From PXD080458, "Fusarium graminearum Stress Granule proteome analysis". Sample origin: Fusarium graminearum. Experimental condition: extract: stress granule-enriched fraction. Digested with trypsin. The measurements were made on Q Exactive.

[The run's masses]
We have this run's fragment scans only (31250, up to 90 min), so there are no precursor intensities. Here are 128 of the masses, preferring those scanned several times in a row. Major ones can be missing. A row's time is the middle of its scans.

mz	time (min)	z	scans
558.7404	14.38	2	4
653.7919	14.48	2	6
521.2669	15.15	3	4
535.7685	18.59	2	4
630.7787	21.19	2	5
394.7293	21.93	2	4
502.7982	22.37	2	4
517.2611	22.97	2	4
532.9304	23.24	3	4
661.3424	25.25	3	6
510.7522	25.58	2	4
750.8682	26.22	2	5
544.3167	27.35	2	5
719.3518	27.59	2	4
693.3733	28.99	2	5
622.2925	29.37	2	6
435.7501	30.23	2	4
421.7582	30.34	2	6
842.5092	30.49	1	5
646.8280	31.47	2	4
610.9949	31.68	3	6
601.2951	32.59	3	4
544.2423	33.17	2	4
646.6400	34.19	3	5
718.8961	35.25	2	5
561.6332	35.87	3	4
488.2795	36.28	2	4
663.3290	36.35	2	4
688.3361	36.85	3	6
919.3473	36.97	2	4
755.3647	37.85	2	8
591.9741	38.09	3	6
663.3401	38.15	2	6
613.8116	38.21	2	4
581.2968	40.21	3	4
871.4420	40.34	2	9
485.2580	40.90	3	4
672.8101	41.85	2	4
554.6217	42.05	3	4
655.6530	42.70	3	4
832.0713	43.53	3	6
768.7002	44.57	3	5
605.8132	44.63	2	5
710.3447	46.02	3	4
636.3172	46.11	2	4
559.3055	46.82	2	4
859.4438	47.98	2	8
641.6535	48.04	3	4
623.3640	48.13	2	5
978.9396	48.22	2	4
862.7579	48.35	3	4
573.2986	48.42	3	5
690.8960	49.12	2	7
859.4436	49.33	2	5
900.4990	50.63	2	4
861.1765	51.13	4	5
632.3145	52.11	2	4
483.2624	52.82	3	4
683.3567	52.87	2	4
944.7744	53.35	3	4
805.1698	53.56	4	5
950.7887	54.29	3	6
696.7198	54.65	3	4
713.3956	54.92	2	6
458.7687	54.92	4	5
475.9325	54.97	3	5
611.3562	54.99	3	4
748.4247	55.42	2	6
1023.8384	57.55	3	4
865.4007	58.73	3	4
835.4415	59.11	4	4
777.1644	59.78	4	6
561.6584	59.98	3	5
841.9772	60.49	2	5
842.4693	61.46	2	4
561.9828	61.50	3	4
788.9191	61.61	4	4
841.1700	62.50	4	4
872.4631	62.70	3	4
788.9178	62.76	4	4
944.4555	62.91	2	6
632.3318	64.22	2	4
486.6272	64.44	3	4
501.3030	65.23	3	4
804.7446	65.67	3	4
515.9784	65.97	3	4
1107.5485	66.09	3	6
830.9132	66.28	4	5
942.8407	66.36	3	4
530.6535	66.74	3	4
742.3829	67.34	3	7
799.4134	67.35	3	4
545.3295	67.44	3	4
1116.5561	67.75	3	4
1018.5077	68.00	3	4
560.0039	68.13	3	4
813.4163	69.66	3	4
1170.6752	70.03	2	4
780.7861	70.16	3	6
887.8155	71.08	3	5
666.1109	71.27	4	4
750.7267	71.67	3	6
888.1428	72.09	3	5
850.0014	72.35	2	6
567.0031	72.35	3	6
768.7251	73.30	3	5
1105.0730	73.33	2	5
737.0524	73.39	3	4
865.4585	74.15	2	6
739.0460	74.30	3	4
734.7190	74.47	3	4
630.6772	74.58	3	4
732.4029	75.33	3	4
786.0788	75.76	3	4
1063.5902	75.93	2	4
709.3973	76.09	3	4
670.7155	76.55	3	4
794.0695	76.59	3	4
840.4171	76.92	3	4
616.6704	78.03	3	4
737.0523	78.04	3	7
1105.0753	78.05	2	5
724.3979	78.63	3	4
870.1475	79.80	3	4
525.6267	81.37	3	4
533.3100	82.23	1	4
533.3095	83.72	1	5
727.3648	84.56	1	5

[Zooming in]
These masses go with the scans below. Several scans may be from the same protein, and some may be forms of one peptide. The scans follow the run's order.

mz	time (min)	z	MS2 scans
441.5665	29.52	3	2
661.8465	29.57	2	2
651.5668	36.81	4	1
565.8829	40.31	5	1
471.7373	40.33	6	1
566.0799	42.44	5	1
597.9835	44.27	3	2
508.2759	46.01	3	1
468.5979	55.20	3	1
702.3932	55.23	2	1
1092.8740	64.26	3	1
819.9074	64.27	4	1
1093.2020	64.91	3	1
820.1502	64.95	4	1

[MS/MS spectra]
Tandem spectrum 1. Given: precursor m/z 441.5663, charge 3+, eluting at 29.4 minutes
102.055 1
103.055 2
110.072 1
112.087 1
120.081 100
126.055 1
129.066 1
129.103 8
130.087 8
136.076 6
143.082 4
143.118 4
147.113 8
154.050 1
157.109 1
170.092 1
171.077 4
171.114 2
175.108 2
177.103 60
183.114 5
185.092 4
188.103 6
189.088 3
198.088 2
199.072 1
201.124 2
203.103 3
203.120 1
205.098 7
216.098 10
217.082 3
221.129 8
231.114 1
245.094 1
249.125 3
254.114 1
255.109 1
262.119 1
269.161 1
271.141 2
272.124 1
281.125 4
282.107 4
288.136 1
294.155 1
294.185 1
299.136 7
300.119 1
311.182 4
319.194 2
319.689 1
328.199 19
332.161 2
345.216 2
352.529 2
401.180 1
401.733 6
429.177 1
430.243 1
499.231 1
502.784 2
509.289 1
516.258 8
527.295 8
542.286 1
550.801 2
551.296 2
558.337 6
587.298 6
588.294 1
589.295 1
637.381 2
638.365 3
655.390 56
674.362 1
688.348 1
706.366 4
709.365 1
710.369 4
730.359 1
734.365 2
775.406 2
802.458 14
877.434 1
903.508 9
Peak annotations:
ion	m/z
R-NH3 immonium	112.087
F immonium	120.081
y1-H2O+	129.103
y1-NH3+	130.087
y1+	147.113
internal TT-CO	175.108
a2+	177.103
internal TT-H2O	185.092
internal NT-CO	188.103
internal NT-H2O	198.088
internal TT	203.103
b2+	205.098
internal NT	216.098
internal TF-CO	221.129
internal TF-H2O	231.114
internal TF	249.125
internal FN	262.119
internal PGR	311.182
y6-H2O++	319.194
y6-NH3++	319.689
y6++	328.199
y3+	345.216
y7++	401.733
y9++	502.784
y10-H2O++	550.801
y5+	558.337
y6-H2O+	637.381
y6-NH3+	638.365
y6+	655.390
y7+	802.458
y8+	903.508
Leading candidate: GFNTTFPGRPTK (confident, 99%)
Protein: Uncharacterized protein (FUG_LOCUS179025, A0A2H3GVB2, Gibberella zeae)

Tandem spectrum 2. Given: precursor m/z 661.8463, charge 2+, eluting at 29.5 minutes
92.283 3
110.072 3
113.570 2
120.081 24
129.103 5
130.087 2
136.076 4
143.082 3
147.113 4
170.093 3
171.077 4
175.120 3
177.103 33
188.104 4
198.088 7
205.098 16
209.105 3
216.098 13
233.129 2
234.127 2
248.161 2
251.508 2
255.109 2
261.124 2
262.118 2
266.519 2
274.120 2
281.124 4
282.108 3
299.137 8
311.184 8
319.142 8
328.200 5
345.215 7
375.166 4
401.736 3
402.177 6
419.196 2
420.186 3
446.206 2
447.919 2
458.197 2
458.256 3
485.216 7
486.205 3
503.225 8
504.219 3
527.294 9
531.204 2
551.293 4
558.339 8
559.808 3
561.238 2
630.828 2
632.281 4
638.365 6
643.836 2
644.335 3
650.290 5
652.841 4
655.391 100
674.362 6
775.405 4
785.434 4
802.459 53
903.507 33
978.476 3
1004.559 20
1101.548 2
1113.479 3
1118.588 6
The same neutral mass as scan 1, at another charge and at about the same time. Recurring here: that scan's y1+, y3+, y5+, y6+, y6++, y7+, y7++ and y8+.
Peak annotations:
ion	m/z
F immonium	120.081
y1-H2O+	129.103
y1-NH3+	130.087
y1+	147.113
a2+	177.103
internal NT-CO	188.104
internal NT-H2O	198.088
b2+	205.098
internal NT	216.098
y2+	248.161
internal FN	262.118
internal PGR	311.184
b3+	319.142
y6++	328.200
y3+	345.215
y7++	401.736
b4-H2O+	402.177
b4+	420.186
b5-H2O+	503.225
b5-NH3+	504.219
y10-NH3++	551.293
y5+	558.339
y10++	559.808
y6-NH3+	638.365
b6-H2O+	650.290
prec-H2O++	652.841
y6+	655.391
y7-NH3+	785.434
y7+	802.459
y8+	903.507
b9+	978.476
y9+	1004.559
y10+	1118.588
Leading candidate: GFNTTFPGRPTK (confident, 99%)
Protein: Uncharacterized protein (FUG_LOCUS179025, A0A2H3GVB2, Gibberella zeae)

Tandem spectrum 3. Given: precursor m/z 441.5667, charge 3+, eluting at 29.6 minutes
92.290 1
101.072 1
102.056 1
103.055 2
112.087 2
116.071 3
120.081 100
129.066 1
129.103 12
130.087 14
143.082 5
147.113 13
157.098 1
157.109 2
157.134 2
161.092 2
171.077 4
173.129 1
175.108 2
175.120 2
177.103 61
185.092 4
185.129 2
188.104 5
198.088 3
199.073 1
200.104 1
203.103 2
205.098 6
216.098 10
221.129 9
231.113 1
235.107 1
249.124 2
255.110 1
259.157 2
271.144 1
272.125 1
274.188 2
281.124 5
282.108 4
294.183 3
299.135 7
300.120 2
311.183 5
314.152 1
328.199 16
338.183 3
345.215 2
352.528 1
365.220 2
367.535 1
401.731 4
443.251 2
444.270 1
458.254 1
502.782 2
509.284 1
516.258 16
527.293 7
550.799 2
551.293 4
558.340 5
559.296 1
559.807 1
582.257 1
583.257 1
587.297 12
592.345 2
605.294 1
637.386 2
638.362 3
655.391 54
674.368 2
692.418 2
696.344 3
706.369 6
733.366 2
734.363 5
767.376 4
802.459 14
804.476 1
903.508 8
Same neutral mass as scan 2, at another charge and at about the same time. The peaks in common include that scan's y3+, y5+, y6+, y6++, y7+, y7++, y8+ and y10++.
Peak annotations:
ion	m/z
R-NH3 immonium	112.087
y2-NH3++	116.071
F immonium	120.081
y1-H2O+	129.103
y1-NH3+	130.087
y1+	147.113
internal TT-CO	175.108
a2+	177.103
internal TT-H2O	185.092
internal NT-CO	188.104
internal NT-H2O	198.088
internal TT	203.103
b2+	205.098
internal NT	216.098
internal TF-CO	221.129
internal TF-H2O	231.113
internal TF	249.124
internal PGR	311.183
y6++	328.199
y3+	345.215
y7++	401.731
y8-H2O++	443.251
internal FPGR	458.254
y9++	502.782
internal PGRPT	509.284
y10-H2O++	550.799
y10-NH3++	551.293
y5+	558.340
y10++	559.807
y6-H2O+	637.386
y6-NH3+	638.362
y6+	655.391
y7+	802.459
y8+	903.508
Leading candidate: GFNTTFPGRPTK (confident, 99%)
Protein: Uncharacterized protein (FUG_LOCUS179025, A0A2H3GVB2, Gibberella zeae)
Likely also present: RFPDAFK (2+, m/z 440.74): y2+ 294.183, y3+ 365.220, b4+ 516.258, b5+ 587.297, b6+ 734.363

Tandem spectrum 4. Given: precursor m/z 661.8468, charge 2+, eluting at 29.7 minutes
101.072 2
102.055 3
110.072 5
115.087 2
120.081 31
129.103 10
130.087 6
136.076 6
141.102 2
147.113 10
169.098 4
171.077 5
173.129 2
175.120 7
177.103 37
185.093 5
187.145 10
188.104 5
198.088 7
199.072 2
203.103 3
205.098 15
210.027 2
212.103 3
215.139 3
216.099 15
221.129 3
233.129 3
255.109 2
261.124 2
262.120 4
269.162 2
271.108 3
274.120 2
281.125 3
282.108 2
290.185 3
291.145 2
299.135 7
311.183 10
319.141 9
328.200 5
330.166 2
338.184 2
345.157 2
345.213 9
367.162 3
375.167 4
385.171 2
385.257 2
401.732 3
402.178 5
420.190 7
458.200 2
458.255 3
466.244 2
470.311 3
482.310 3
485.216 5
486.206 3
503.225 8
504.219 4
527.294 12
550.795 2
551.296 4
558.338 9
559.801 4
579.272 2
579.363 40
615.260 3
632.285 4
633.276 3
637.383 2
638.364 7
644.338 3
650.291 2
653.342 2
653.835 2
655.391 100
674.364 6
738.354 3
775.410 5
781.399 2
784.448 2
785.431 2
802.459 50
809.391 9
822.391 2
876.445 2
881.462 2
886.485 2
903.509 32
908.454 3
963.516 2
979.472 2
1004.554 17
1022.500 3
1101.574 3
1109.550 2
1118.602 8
Same neutral mass as scan 3, at another charge and at about the same time. Recurring here: that scan's y3+, y5+, y6+, y6++, y7+, y7++, y8+ and y10++.
Peak annotations:
ion	m/z
F immonium	120.081
y1-H2O+	129.103
y1-NH3+	130.087
y1+	147.113
a2+	177.103
internal TT-H2O	185.093
internal NT-CO	188.104
internal NT-H2O	198.088
internal TT	203.103
b2+	205.098
internal NT	216.099
internal FN	262.120
a3+	291.145
internal PGR	311.183
b3+	319.141
y6++	328.200
y3+	345.213
y7++	401.732
b4-H2O+	402.178
b4+	420.190
internal FPGR	458.255
b5-H2O+	503.225
y10-H2O++	550.795
y10-NH3++	551.296
y5+	558.338
y10++	559.801
y6-H2O+	637.383
y6-NH3+	638.364
b6-H2O+	650.291
prec-NH3++	653.342
y6+	655.391
y7-H2O+	784.448
y7-NH3+	785.431
y7+	802.459
b8+	822.391
y8-NH3+	886.485
y8+	903.509
y9+	1004.554
y10-NH3+	1101.574
y10+	1118.602
Leading candidate: GFNTTFPGRPTK (confident, 99%)
Protein: Uncharacterized protein (FUG_LOCUS179025, A0A2H3GVB2, Gibberella zeae)

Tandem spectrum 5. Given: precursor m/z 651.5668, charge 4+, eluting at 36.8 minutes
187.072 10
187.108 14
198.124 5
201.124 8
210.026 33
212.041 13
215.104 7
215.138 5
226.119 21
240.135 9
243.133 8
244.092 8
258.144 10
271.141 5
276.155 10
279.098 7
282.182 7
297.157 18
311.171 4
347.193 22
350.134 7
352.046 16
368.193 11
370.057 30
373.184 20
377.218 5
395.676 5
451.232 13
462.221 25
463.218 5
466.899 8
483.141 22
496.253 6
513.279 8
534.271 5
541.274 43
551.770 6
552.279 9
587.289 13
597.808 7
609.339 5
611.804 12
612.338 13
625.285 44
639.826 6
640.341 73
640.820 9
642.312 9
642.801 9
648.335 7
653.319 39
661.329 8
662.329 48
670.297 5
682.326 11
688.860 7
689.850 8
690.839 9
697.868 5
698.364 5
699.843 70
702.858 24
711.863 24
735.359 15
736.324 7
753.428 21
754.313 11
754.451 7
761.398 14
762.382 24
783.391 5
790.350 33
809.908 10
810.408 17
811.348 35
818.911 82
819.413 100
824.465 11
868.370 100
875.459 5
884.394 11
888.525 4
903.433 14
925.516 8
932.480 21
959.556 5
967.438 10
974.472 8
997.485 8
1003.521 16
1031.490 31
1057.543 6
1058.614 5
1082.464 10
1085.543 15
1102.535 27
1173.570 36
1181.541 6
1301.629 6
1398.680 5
Peak annotations:
ion	m/z
internal GE	187.072
internal VD-CO	187.108
internal VD	215.104
internal GGE	244.092
y2-H2O+	258.144
b5++	271.141
y2+	276.155
internal YD	279.098
y3+	347.193
internal GEY	350.134
b3+	373.184
b7++	377.218
y4+	462.221
a5+	513.279
b10-H2O++	534.271
b5+	541.274
b11++	611.804
y5+	625.285
b6+	640.341
b12-H2O++	653.319
b12++	662.329
y13-H2O++	682.326
b13-H2O++	702.858
b13++	711.863
y6-H2O+	736.324
b7+	753.428
b14++	761.398
b15-H2O++	809.908
b15-H2O++ isotope	810.408
y7+	811.348
b15++	818.911
b15++ isotope	819.413
b8+	824.465
y8+	868.370
b9+	925.516
y9+	967.438
a10+	1057.543
y10+	1082.464
b10+	1085.543
y11+	1181.541
Leading candidate: TRDPAVLATC[+57.0215]HTVVDVGGEYDAEK (confident, 99%)
Protein: Uncharacterized protein (FUG_LOCUS179025, A0A2H3GVB2, Gibberella zeae)
Likely also present: ISVAGITSENVGR (2+, m/z 651.85): b2+ 201.124, y6+ 661.329, y8+ 875.459, y9+ 932.480, y10+ 1003.521

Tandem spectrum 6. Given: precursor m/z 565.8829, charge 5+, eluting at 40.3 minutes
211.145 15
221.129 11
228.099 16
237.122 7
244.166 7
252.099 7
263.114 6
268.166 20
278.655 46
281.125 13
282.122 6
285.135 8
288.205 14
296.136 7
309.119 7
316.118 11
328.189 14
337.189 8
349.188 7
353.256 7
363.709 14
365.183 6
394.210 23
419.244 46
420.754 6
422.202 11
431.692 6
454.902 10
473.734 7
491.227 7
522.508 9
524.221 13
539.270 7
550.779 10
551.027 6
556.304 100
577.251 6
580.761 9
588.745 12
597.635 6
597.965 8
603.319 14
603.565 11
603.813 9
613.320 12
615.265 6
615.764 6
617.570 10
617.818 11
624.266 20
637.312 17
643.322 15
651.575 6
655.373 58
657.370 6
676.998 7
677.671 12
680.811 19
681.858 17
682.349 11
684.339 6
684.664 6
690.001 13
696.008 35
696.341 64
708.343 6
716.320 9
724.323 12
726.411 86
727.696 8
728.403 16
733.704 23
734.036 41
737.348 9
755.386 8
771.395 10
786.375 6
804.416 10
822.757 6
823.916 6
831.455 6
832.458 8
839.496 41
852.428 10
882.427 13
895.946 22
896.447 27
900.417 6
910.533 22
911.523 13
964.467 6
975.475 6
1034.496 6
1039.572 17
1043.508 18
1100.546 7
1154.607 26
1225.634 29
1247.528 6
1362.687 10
Peak annotations:
ion	m/z
internal PL	211.145
b3-H2O+	228.099
internal GPL	268.166
y4++	278.655
internal HSG	282.122
internal HF	285.135
y2+	288.205
internal GTH	296.136
y5++	328.189
y6++	363.709
y3+	419.244
y12+++	454.902
y4-NH3+	539.270
y4+	556.304
y16+++	597.635
y16+++ isotope	597.965
y11++	613.320
y17+++	643.322
y5+	655.373
y18+++	676.998
y12++	681.858
y19+++	696.008
y19+++ isotope	696.341
y6+	726.411
y20+++	733.704
y20+++ isotope	734.036
y13++	755.386
y21+++	771.395
y23+++	822.757
y14++	823.916
y7+	839.496
y15++	852.428
y16++	895.946
y16++ isotope	896.447
y8+	910.533
y17++	964.467
y19-H2O++	1034.496
y9+	1039.572
y19++	1043.508
y10+	1154.607
y11+	1225.634
y12+	1362.687
Leading candidate: TSGNGPLIGTHSGHFHADEALAVHMLR (confident, 99%)
Protein: Uncharacterized protein (FUG_LOCUS179025, A0A2H3GVB2, Gibberella zeae)

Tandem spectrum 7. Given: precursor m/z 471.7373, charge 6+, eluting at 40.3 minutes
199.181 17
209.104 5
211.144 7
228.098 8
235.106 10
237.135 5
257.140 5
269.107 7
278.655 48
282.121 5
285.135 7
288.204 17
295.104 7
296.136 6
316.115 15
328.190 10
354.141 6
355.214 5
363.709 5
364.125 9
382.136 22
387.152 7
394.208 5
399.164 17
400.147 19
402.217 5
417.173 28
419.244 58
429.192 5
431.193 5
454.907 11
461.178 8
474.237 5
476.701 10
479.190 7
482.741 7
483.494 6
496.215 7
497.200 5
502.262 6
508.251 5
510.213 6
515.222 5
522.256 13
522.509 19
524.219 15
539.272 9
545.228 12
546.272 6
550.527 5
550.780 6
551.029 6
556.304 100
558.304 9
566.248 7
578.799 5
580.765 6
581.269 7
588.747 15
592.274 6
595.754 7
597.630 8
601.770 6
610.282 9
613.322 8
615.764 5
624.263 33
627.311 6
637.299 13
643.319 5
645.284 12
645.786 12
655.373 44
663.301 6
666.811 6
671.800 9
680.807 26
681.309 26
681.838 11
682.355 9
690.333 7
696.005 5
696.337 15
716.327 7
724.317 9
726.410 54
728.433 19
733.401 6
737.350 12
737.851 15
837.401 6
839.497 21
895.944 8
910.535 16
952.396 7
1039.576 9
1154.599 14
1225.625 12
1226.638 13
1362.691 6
The same neutral mass as scan 6, at another charge and at about the same time. Recurring here: that scan's y11+, y11++, y12+, y12+++, y16++, y16+++, y17+++ and y19+++.
Peak annotations:
ion	m/z
internal HA	209.104
internal PL	211.144
b3-H2O+	228.098
internal VH	237.135
internal HF-CO	257.140
internal HM	269.107
y4++	278.655
internal HSG	282.121
internal HF	285.135
y2+	288.204
internal GTH	296.136
internal ADE	316.115
y5++	328.190
y6++	363.709
internal ADEA	387.152
b5-H2O+	399.164
b5-NH3+	400.147
y3-NH3+	402.217
b5+	417.173
y3+	419.244
internal SGHF	429.192
y12+++	454.907
b6-H2O+	496.215
b6-NH3+	497.200
y4-NH3+	539.272
y4+	556.304
y16+++	597.630
b7-NH3+	610.282
y11++	613.322
b7+	627.311
y17+++	643.319
y5+	655.373
y19+++	696.005
y6+	726.410
y7+	839.497
y16++	895.944
y8+	910.535
y9+	1039.576
y10+	1154.599
y11+	1225.625
y11+ isotope	1226.638
y12+	1362.691
Leading candidate: TSGNGPLIGTHSGHFHADEALAVHMLR (confident, 99%)
Protein: Uncharacterized protein (FUG_LOCUS179025, A0A2H3GVB2, Gibberella zeae)

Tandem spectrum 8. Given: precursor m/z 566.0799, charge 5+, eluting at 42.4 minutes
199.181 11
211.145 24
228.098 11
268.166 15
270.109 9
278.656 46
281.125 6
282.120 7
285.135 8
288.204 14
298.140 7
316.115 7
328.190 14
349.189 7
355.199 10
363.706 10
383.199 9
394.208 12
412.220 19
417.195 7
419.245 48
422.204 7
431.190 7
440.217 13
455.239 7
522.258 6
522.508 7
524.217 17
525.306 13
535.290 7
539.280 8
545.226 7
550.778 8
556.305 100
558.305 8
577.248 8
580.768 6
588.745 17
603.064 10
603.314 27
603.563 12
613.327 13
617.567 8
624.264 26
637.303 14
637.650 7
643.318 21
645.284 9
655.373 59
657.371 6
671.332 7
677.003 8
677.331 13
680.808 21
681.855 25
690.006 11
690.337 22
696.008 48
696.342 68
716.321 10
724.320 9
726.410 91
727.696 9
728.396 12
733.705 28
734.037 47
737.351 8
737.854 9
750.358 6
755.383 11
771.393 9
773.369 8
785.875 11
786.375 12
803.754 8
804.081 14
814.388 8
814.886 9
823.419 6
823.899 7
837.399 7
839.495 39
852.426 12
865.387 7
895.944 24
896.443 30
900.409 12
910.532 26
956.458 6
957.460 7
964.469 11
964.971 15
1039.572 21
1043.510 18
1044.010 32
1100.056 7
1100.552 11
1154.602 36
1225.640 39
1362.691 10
Compared with scan 7, this peptide measures about 0.98 Da heavier. The peaks in common include that scan's y9+, y10+, y11+, y11++, y12+, y16++, y17+++ and y19+++.
Peak annotations:
ion	m/z
internal PL	211.145
b3-H2O+	228.098
internal GPL	268.166
internal N[+0.9840]GP	270.109
y4++	278.656
internal HSG	282.120
internal HF	285.135
y2+	288.204
internal ADE	316.115
y5++	328.190
y6-NH3++	355.199
y6++	363.706
y3+	419.245
y4-NH3+	539.280
y4+	556.305
y11++	613.327
y17+++	643.318
y5+	655.373
y18+++	677.003
y18+++ isotope	677.331
y12++	681.855
y19+++	696.008
y19+++ isotope	696.342
y6+	726.410
y20+++	733.705
y20+++ isotope	734.037
y13++	755.383
y21+++	771.393
y22+++	803.754
y7+	839.495
y15++	852.426
y16++	895.944
y16++ isotope	896.443
y8+	910.532
y17++	964.469
y17++ isotope	964.971
y9+	1039.572
y19++	1043.510
y19++ isotope	1044.010
y20++	1100.056
y20++ isotope	1100.552
y10+	1154.602
y11+	1225.640
y12+	1362.691
Leading candidate: TSGN[+0.9840]GPLIGTHSGHFHADEALAVHMLR (fairly confident, 90%)
Protein: Uncharacterized protein (FUG_LOCUS179025, A0A2H3GVB2, Gibberella zeae)

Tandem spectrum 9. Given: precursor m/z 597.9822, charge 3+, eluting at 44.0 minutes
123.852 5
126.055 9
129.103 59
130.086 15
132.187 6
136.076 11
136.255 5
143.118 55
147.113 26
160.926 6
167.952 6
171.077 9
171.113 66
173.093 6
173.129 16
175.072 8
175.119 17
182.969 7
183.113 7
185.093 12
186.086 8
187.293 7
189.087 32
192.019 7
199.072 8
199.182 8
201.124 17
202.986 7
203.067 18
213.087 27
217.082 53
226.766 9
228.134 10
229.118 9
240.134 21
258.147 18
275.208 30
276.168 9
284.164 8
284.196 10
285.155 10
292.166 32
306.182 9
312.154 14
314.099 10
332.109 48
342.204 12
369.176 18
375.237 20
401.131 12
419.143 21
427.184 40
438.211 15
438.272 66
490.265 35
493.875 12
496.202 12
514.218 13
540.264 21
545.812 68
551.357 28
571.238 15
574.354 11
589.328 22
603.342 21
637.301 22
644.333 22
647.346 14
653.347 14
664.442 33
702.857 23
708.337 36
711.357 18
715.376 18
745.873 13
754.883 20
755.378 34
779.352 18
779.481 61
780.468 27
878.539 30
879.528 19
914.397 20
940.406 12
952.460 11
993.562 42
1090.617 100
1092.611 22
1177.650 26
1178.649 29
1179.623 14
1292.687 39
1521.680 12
Peak annotations:
ion	m/z
y1-H2O+	129.103
y1-NH3+	130.086
Y immonium	136.076
a2+	143.118
y1+	147.113
b2+	171.113
internal LS-CO	173.129
internal DS-CO	175.072
internal LS-H2O	183.113
internal SP	185.093
internal SE-CO	189.087
internal SE-H2O	199.072
internal LS	201.124
internal DS	203.067
internal PD	213.087
internal SE	217.082
internal DL	229.118
internal GLS-H2O	240.134
internal GLS	258.147
y2+	275.208
b3+	284.196
internal YK	292.166
internal PDV	312.154
internal SED-H2O	314.099
internal SED	332.109
internal DLI	342.204
internal SEDS	419.143
internal PDVD	427.184
y3+	438.272
internal PDVDL	540.264
y9++	545.812
y4+	551.357
y10++	589.328
y5+	664.442
y12-NH3++	702.857
y12++	711.357
y13-H2O++	745.873
y13++	754.883
y13++ isotope	755.378
y7+	878.539
y8+	993.562
y9+	1090.617
y10+	1177.650
y10+ isotope	1178.649
y11+	1292.687
Leading candidate: LGLSEDSPDVDLIYKK (confident, 99%)
Protein: Uncharacterized protein (FUG_LOCUS179025, A0A2H3GVB2, Gibberella zeae)

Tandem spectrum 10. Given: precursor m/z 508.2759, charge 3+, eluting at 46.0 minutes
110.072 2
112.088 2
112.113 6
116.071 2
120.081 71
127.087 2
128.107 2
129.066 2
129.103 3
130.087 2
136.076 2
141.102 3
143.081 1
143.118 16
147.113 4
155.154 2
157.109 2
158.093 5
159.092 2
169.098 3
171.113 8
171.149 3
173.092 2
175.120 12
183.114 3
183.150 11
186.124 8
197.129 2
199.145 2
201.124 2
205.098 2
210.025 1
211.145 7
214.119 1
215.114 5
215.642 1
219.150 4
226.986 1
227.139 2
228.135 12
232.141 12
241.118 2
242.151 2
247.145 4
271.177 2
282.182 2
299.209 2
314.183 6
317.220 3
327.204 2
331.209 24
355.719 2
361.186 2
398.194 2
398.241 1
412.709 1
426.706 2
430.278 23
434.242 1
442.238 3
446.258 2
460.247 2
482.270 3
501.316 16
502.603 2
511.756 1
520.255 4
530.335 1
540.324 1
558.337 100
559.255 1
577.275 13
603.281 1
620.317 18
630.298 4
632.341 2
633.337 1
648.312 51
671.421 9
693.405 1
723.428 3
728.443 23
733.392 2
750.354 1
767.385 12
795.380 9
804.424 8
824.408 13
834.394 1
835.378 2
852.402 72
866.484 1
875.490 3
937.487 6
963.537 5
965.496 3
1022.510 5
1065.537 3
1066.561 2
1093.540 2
Peak annotations:
ion	m/z
R-NH3 immonium	112.088
F immonium	120.081
internal GA	129.066
internal GL-CO	143.118
y1-H2O+	157.109
y1-NH3+	158.093
internal GL	171.113
internal VV-CO	171.149
y1+	175.120
internal VV	199.145
internal FG	205.098
y2-NH3+	215.114
y4++	215.642
internal GLG	228.135
y2+	232.141
internal LGA	242.151
y3-NH3+	314.183
internal GAVV	327.204
y3+	331.209
b7++	398.194
b8++	426.706
y4+	430.278
y5+	501.316
prec-NH3+++	502.603
b10++	511.756
b4+	520.255
y6+	558.337
b5+	577.275
a6+	620.317
b6-H2O+	630.298
b6+	648.312
y7+	671.421
y8+	728.443
a7+	767.385
b7+	795.380
a8+	824.408
b8-H2O+	834.394
b8-NH3+	835.378
b8+	852.402
b10+	1022.510
b11+	1093.540
Leading candidate: RFSEGAFGLGAVVGR (confident, 99%)
Protein: Uncharacterized protein (FUG_LOCUS179025, A0A2H3GVB2, Gibberella zeae)

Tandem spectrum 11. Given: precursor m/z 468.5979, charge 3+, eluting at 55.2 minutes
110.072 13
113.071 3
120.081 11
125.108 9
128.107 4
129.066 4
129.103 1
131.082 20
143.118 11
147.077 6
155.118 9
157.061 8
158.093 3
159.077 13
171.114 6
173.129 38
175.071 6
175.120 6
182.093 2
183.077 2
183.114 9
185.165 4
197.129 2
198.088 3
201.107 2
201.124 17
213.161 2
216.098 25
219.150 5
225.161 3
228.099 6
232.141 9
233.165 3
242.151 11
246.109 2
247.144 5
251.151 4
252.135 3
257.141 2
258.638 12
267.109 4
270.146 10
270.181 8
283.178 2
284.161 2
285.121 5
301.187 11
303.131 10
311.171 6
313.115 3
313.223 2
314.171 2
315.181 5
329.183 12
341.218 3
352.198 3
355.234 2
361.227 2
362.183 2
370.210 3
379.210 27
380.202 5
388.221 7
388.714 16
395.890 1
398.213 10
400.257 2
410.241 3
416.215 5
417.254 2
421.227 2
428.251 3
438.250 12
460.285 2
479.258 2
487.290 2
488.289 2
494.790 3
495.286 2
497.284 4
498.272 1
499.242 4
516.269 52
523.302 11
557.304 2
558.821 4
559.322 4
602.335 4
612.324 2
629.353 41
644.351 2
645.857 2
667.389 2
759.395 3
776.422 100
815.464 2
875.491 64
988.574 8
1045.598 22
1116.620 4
Peak annotations:
ion	m/z
H immonium	110.072
F immonium	120.081
internal AG	129.066
internal SA-CO	131.082
internal GL-CO	143.118
internal SS-CO	147.077
internal SS-H2O	157.061
y1-NH3+	158.093
internal SA	159.077
internal GL	171.114
a2+	173.129
internal SS	175.071
y1+	175.120
b2-H2O+	183.114
internal LV-CO	185.165
internal SAG-H2O	198.088
b2+	201.124
internal LV	213.161
internal SAG	216.098
internal VF-CO	219.150
internal SSA-H2O	228.099
y2+	232.141
internal AGL	242.151
internal SSA	246.109
internal VF	247.144
internal LH	251.151
y4++	258.638
b3-H2O+	270.146
internal GLV	270.181
internal SSAG	303.131
y5++	315.181
internal SAGL	329.183
internal AGLV	341.218
y3-NH3+	362.183
y3+	379.210
y6-NH3++	380.202
a5+	388.221
y6++	388.714
b5+	416.215
y7++	438.250
y8++	494.790
y4-NH3+	499.242
y4+	516.269
y9++	523.302
y10++	558.821
y10++ isotope	559.322
y11++	602.335
y5-NH3+	612.324
y5+	629.353
y12++	645.857
y6-NH3+	759.395
y6+	776.422
y7+	875.491
y8+	988.574
y9+	1045.598
Leading candidate: LSSAGLVFLHFGR (confident, 99%)
Protein: Uncharacterized protein (FUG_LOCUS179025, A0A2H3GVB2, Gibberella zeae)

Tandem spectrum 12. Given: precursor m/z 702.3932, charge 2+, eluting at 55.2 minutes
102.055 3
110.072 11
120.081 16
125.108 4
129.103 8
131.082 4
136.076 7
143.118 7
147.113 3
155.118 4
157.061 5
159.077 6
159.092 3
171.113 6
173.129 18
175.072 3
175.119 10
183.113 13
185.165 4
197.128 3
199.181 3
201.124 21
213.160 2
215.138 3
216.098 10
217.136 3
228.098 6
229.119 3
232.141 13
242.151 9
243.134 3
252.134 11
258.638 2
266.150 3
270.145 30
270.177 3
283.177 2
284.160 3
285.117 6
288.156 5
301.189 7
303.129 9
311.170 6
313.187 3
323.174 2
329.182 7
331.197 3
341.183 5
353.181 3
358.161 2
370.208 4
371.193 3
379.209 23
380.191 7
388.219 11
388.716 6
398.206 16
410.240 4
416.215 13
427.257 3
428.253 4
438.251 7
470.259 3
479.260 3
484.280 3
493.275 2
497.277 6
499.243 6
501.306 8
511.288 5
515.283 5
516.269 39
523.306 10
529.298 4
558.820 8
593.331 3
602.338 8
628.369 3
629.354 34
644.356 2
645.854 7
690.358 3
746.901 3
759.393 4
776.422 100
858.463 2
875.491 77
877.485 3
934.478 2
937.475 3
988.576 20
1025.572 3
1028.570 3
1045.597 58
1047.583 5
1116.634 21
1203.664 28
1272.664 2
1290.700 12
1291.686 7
Same neutral mass as scan 11, at another charge and at about the same time. Recurring here: scan 11's y7+, y7++, y8+, y9+, y9++, y10++, y11++ and y12++.
Peak annotations:
ion	m/z
H immonium	110.072
F immonium	120.081
internal SA-CO	131.082
internal GL-CO	143.118
internal SS-H2O	157.061
internal SA	159.077
internal GL	171.113
a2+	173.129
internal SS	175.072
y1+	175.119
b2-H2O+	183.113
internal LV-CO	185.165
b2+	201.124
internal LV	213.160
internal SAG	216.098
y2+	232.141
internal AGL	242.151
b3-H2O+	270.145
b3+	288.156
internal SSAG	303.129
internal SAGL	329.182
b4-H2O+	341.183
y3+	379.209
a5+	388.219
y6++	388.716
b5-H2O+	398.206
b5+	416.215
y7++	438.251
y4-NH3+	499.243
a6+	501.306
b6-H2O+	511.288
y4+	516.269
y9++	523.306
b6+	529.298
y10++	558.820
y11-H2O++	593.331
y11++	602.338
b7+	628.369
y5+	629.354
y12++	645.854
y6-NH3+	759.393
y6+	776.422
y7-NH3+	858.463
y7+	875.491
y8+	988.576
b10+	1025.572
y9-NH3+	1028.570
y9+	1045.597
y10+	1116.634
y11+	1203.664
y12+	1290.700
Leading candidate: LSSAGLVFLHFGR (confident, 99%)
Protein: Uncharacterized protein (FUG_LOCUS179025, A0A2H3GVB2, Gibberella zeae)

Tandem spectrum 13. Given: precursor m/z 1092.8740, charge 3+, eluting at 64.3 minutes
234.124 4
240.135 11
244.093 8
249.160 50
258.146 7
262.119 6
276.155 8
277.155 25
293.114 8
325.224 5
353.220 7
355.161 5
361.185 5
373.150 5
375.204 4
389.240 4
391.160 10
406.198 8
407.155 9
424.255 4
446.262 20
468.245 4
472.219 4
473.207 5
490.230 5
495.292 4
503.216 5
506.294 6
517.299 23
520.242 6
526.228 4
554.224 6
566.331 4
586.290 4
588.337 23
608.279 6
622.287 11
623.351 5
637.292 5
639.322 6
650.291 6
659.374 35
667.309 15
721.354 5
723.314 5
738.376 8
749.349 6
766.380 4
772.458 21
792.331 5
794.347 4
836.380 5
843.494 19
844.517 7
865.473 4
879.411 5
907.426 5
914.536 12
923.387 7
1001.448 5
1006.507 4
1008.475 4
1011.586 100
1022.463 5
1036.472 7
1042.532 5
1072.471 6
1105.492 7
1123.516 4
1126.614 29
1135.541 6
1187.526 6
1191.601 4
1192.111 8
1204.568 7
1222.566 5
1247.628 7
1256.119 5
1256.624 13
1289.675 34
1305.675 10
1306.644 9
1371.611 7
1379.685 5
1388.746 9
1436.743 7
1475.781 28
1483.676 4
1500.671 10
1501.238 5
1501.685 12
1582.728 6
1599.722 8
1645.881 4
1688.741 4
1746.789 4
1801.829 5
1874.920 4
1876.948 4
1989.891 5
Peak annotations:
ion	m/z
internal NF-CO	234.124
internal PAA	240.135
internal EN	244.093
a2+	249.160
y2-H2O+	258.146
internal NF	262.119
y2+	276.155
b2+	277.155
internal YE	293.114
internal PAAI	353.220
internal DPAA	355.161
internal NFV	361.185
internal ENF-H2O	373.150
y3+	389.240
internal ENF	391.160
b3+	406.198
internal YEN	407.155
internal PAAIA	424.255
y4+	446.262
internal ENFV	490.230
internal PAAIAA	495.292
b4-NH3+	503.216
y11++	506.294
y5+	517.299
b4+	520.242
internal YENF	554.224
y6+	588.337
y7+	659.374
b5+	667.309
b6-NH3+	749.349
b6+	766.380
y8+	772.458
y9+	843.494
y10+	914.536
y20++	1006.507
y11+	1011.586
y12+	1126.614
y24++	1191.601
y24++ isotope	1192.111
y25++	1256.119
y25++ isotope	1256.624
y13+	1289.675
y14+	1388.746
y15+	1475.781
b13-NH3+	1500.671
b29++	1501.238
b13-NH3+ isotope	1501.685
y17+	1645.881
b16+	1801.829
Leading candidate: LYENFVEALDAHDNGISVYDPAAIAAAGIEK (confident, 99%)
Protein: Uncharacterized protein (FUG_LOCUS179025, A0A2H3GVB2, Gibberella zeae)

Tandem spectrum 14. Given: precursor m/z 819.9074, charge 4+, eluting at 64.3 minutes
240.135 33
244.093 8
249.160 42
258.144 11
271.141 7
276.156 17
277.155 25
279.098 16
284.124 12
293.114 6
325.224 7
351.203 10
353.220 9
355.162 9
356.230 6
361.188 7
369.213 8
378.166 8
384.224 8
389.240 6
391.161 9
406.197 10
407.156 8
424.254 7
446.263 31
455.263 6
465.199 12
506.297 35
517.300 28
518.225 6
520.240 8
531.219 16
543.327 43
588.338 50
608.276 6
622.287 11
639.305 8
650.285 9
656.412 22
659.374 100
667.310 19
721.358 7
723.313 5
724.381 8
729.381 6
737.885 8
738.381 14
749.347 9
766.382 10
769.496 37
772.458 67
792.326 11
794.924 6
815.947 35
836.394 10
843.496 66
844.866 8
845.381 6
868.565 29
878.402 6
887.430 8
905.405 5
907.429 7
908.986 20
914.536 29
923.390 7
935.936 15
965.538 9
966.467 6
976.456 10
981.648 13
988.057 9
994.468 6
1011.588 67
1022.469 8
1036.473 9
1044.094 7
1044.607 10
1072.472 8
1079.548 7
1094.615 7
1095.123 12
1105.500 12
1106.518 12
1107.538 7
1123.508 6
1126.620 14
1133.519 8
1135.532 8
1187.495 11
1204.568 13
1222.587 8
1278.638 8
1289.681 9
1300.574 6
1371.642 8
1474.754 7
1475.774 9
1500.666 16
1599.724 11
Same neutral mass as scan 13, in a different charge state and at about the same time. Recurring here: scan 13's y8+, y9+, y10+, y11+, y11++, y12+, y13+ and y15+.
Peak annotations:
ion	m/z
internal PAA	240.135
internal EN	244.093
a2+	249.160
y2-H2O+	258.144
internal AAAG	271.141
y2+	276.156
b2+	277.155
internal YD	279.098
internal DPA	284.124
internal YE	293.114
internal PAAI	353.220
internal DPAA	355.162
internal NFV	361.188
internal VYD	378.166
y3+	389.240
internal ENF	391.161
b3+	406.197
internal YEN	407.156
internal PAAIA	424.254
y4+	446.263
internal SVYD	465.199
y11++	506.297
y5+	517.300
b4+	520.240
y6+	588.338
b5-NH3+	650.285
y7+	659.374
b5+	667.310
y15-H2O++	729.381
y15++	738.381
b6-NH3+	749.347
b6+	766.382
y8+	772.458
y16++	794.924
y9+	843.496
b7-NH3+	878.402
y10+	914.536
b17-H2O++	935.936
b8+	966.467
b18++	994.468
y11+	1011.588
b9+	1079.548
y12+	1126.620
b20++	1133.519
y13+	1289.681
b26-H2O++	1371.642
y15+	1475.774
b13-NH3+	1500.666
Leading candidate: LYENFVEALDAHDNGISVYDPAAIAAAGIEK (confident, 99%)
Protein: Uncharacterized protein (FUG_LOCUS179025, A0A2H3GVB2, Gibberella zeae)
Likely also present: GPITIETLDHGSGPVIVILPSLAR (3+, m/z 819.14): b4+ 369.213, y5+ 543.327, y6+ 656.412, y7+ 769.496, y8+ 868.565, y9+ 981.648, b13+ 1278.638, b15+ 1474.754

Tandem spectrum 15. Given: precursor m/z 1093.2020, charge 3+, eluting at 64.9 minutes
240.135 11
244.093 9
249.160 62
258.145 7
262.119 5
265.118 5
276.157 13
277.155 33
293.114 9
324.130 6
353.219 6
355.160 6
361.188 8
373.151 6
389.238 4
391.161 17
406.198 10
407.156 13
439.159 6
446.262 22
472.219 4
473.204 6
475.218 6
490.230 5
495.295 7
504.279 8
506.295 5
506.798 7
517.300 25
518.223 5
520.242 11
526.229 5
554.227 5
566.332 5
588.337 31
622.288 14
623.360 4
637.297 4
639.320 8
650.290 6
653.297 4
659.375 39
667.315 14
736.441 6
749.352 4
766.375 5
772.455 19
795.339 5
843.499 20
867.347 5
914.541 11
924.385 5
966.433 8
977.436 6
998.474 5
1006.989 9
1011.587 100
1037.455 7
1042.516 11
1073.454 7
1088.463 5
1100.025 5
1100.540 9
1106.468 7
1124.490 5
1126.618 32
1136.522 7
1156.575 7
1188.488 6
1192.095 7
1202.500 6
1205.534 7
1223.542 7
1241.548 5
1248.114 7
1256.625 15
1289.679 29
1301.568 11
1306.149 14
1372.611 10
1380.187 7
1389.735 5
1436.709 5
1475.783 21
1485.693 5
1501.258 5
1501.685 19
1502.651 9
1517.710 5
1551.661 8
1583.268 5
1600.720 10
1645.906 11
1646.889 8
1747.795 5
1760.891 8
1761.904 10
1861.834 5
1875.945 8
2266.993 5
Against scan 14, the neutral mass is about 0.98 Da heavier. Recurring here: that scan's y8+, y9+, y10+, y11+, y11++, y12+, y13+ and y15+.
Peak annotations:
ion	m/z
internal PAA	240.135
internal EN	244.093
a2+	249.160
y2-H2O+	258.145
internal NF	262.119
internal YE-CO	265.118
y2+	276.157
b2+	277.155
internal YE	293.114
internal DAH	324.130
internal PAAI	353.219
internal DPAA	355.160
internal NFV	361.188
internal ENF-H2O	373.151
y3+	389.238
internal ENF	391.161
b3+	406.198
internal YEN	407.156
internal DAHD	439.159
y4+	446.262
internal VYDP	475.218
internal ENFV	490.230
internal PAAIAA	495.295
y11++	506.295
y5+	517.300
b4+	520.242
internal YENF	554.227
y6+	588.337
a5+	639.320
b5-NH3+	650.290
y7+	659.375
b5+	667.315
b6-NH3+	749.352
b6+	766.375
y8+	772.455
y9+	843.499
y10+	914.541
y20-NH3++	998.474
y20++	1006.989
y11+	1011.587
y21++	1042.516
y22++	1100.025
y12+	1126.618
y23++	1156.575
y24++	1192.095
y25-NH3++	1248.114
y25++	1256.625
y13+	1289.679
y26++	1306.149
y28++	1436.709
y15+	1475.783
b13+	1517.710
y17+	1645.906
y18+	1760.891
y18+ isotope	1761.904
y19+	1875.945
b20+	2266.993
Leading candidate: LYENFVEALDAHDN[+0.9840]GISVYDPAAIAAAGIEK (fairly confident, 95%)
Protein: Uncharacterized protein (FUG_LOCUS179025, A0A2H3GVB2, Gibberella zeae)

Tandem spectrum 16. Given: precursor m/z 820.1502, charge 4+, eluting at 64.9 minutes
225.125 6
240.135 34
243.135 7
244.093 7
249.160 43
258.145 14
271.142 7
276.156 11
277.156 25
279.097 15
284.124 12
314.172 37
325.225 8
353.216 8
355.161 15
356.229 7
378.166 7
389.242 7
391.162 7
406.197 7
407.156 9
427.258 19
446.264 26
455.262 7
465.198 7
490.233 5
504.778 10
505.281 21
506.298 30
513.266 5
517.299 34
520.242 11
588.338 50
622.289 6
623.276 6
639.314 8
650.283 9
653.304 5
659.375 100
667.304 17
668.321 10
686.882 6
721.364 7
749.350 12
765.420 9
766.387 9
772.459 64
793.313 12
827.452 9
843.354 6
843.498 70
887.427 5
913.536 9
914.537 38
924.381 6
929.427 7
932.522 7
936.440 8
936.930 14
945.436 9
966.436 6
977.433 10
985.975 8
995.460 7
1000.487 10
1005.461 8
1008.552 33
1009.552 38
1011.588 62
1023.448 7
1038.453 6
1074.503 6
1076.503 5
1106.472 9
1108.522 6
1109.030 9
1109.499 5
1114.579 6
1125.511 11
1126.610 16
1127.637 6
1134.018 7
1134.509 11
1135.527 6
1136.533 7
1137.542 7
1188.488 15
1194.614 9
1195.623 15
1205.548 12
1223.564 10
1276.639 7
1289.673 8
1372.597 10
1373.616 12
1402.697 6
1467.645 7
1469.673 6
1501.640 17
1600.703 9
The same neutral mass as scan 15, in a different charge state and at about the same time. The peaks in common include that scan's y7+, y8+, y9+, y10+, y11+, y11++, y12+ and y13+.
Peak annotations:
ion	m/z
internal IE-H2O	225.125
internal PAA	240.135
internal IE	243.135
internal EN	244.093
a2+	249.160
y2-H2O+	258.145
internal AAAG	271.142
y2+	276.156
b2+	277.156
internal YD	279.097
internal DPA	284.124
internal EAL	314.172
internal DPAA	355.161
internal VYD	378.166
y3+	389.242
internal ENF	391.162
b3+	406.197
internal YEN	407.156
y4+	446.264
internal SVYD	465.198
internal ENFV	490.233
y11++	506.298
y5+	517.299
b4+	520.242
y6+	588.338
b5-NH3+	650.283
y7+	659.375
b6-NH3+	749.350
b6+	766.387
y8+	772.459
y9+	843.498
y10+	914.537
b17-NH3++	936.930
b17++	945.436
y11+	1011.588
b19++	1076.503
b20-NH3++	1125.511
y12+	1126.610
b20++	1134.018
y13+	1289.673
Leading candidate: LYENFVEALDAHDN[+0.9840]GISVYDPAAIAAAGIEK (fairly confident, 90%)
Protein: Uncharacterized protein (FUG_LOCUS179025, A0A2H3GVB2, Gibberella zeae)

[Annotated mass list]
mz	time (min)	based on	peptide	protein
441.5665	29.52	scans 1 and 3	GFNTTFPGRPTK	Uncharacterized protein (A0A2H3GVB2)
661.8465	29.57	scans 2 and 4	GFNTTFPGRPTK	Uncharacterized protein (A0A2H3GVB2)
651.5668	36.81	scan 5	TRDPAVLATC[+57.0215]HTVVDVGGEYDAEK	Uncharacterized protein (A0A2H3GVB2)
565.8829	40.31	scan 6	TSGNGPLIGTHSGHFHADEALAVHMLR	Uncharacterized protein (A0A2H3GVB2)
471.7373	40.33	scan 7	TSGNGPLIGTHSGHFHADEALAVHMLR	Uncharacterized protein (A0A2H3GVB2)
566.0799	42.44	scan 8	TSGN[+0.9840]GPLIGTHSGHFHADEALAVHMLR	Uncharacterized protein (A0A2H3GVB2)
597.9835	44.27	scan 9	LGLSEDSPDVDLIYKK	Uncharacterized protein (A0A2H3GVB2)
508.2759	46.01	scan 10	RFSEGAFGLGAVVGR	Uncharacterized protein (A0A2H3GVB2)
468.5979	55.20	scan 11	LSSAGLVFLHFGR	Uncharacterized protein (A0A2H3GVB2)
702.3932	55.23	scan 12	LSSAGLVFLHFGR	Uncharacterized protein (A0A2H3GVB2)
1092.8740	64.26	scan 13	LYENFVEALDAHDNGISVYDPAAIAAAGIEK	Uncharacterized protein (A0A2H3GVB2)
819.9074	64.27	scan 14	LYENFVEALDAHDNGISVYDPAAIAAAGIEK	Uncharacterized protein (A0A2H3GVB2)
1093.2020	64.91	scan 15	LYENFVEALDAHDN[+0.9840]GISVYDPAAIAAAGIEK	Uncharacterized protein (A0A2H3GVB2)
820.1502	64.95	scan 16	LYENFVEALDAHDN[+0.9840]GISVYDPAAIAAAGIEK	Uncharacterized protein (A0A2H3GVB2)

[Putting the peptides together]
- Scans 1, 2, 3, 4, 5, 6, 7, 8, 9, 10, 11, 12, 13, 14, 15 and 16: 7 peptides of Uncharacterized protein (FUG_LOCUS179025, A0A2H3GVB2, Gibberella zeae). These scans cover residues 11-37, 50-73, 82-106 and 113-174 of its 349 residues.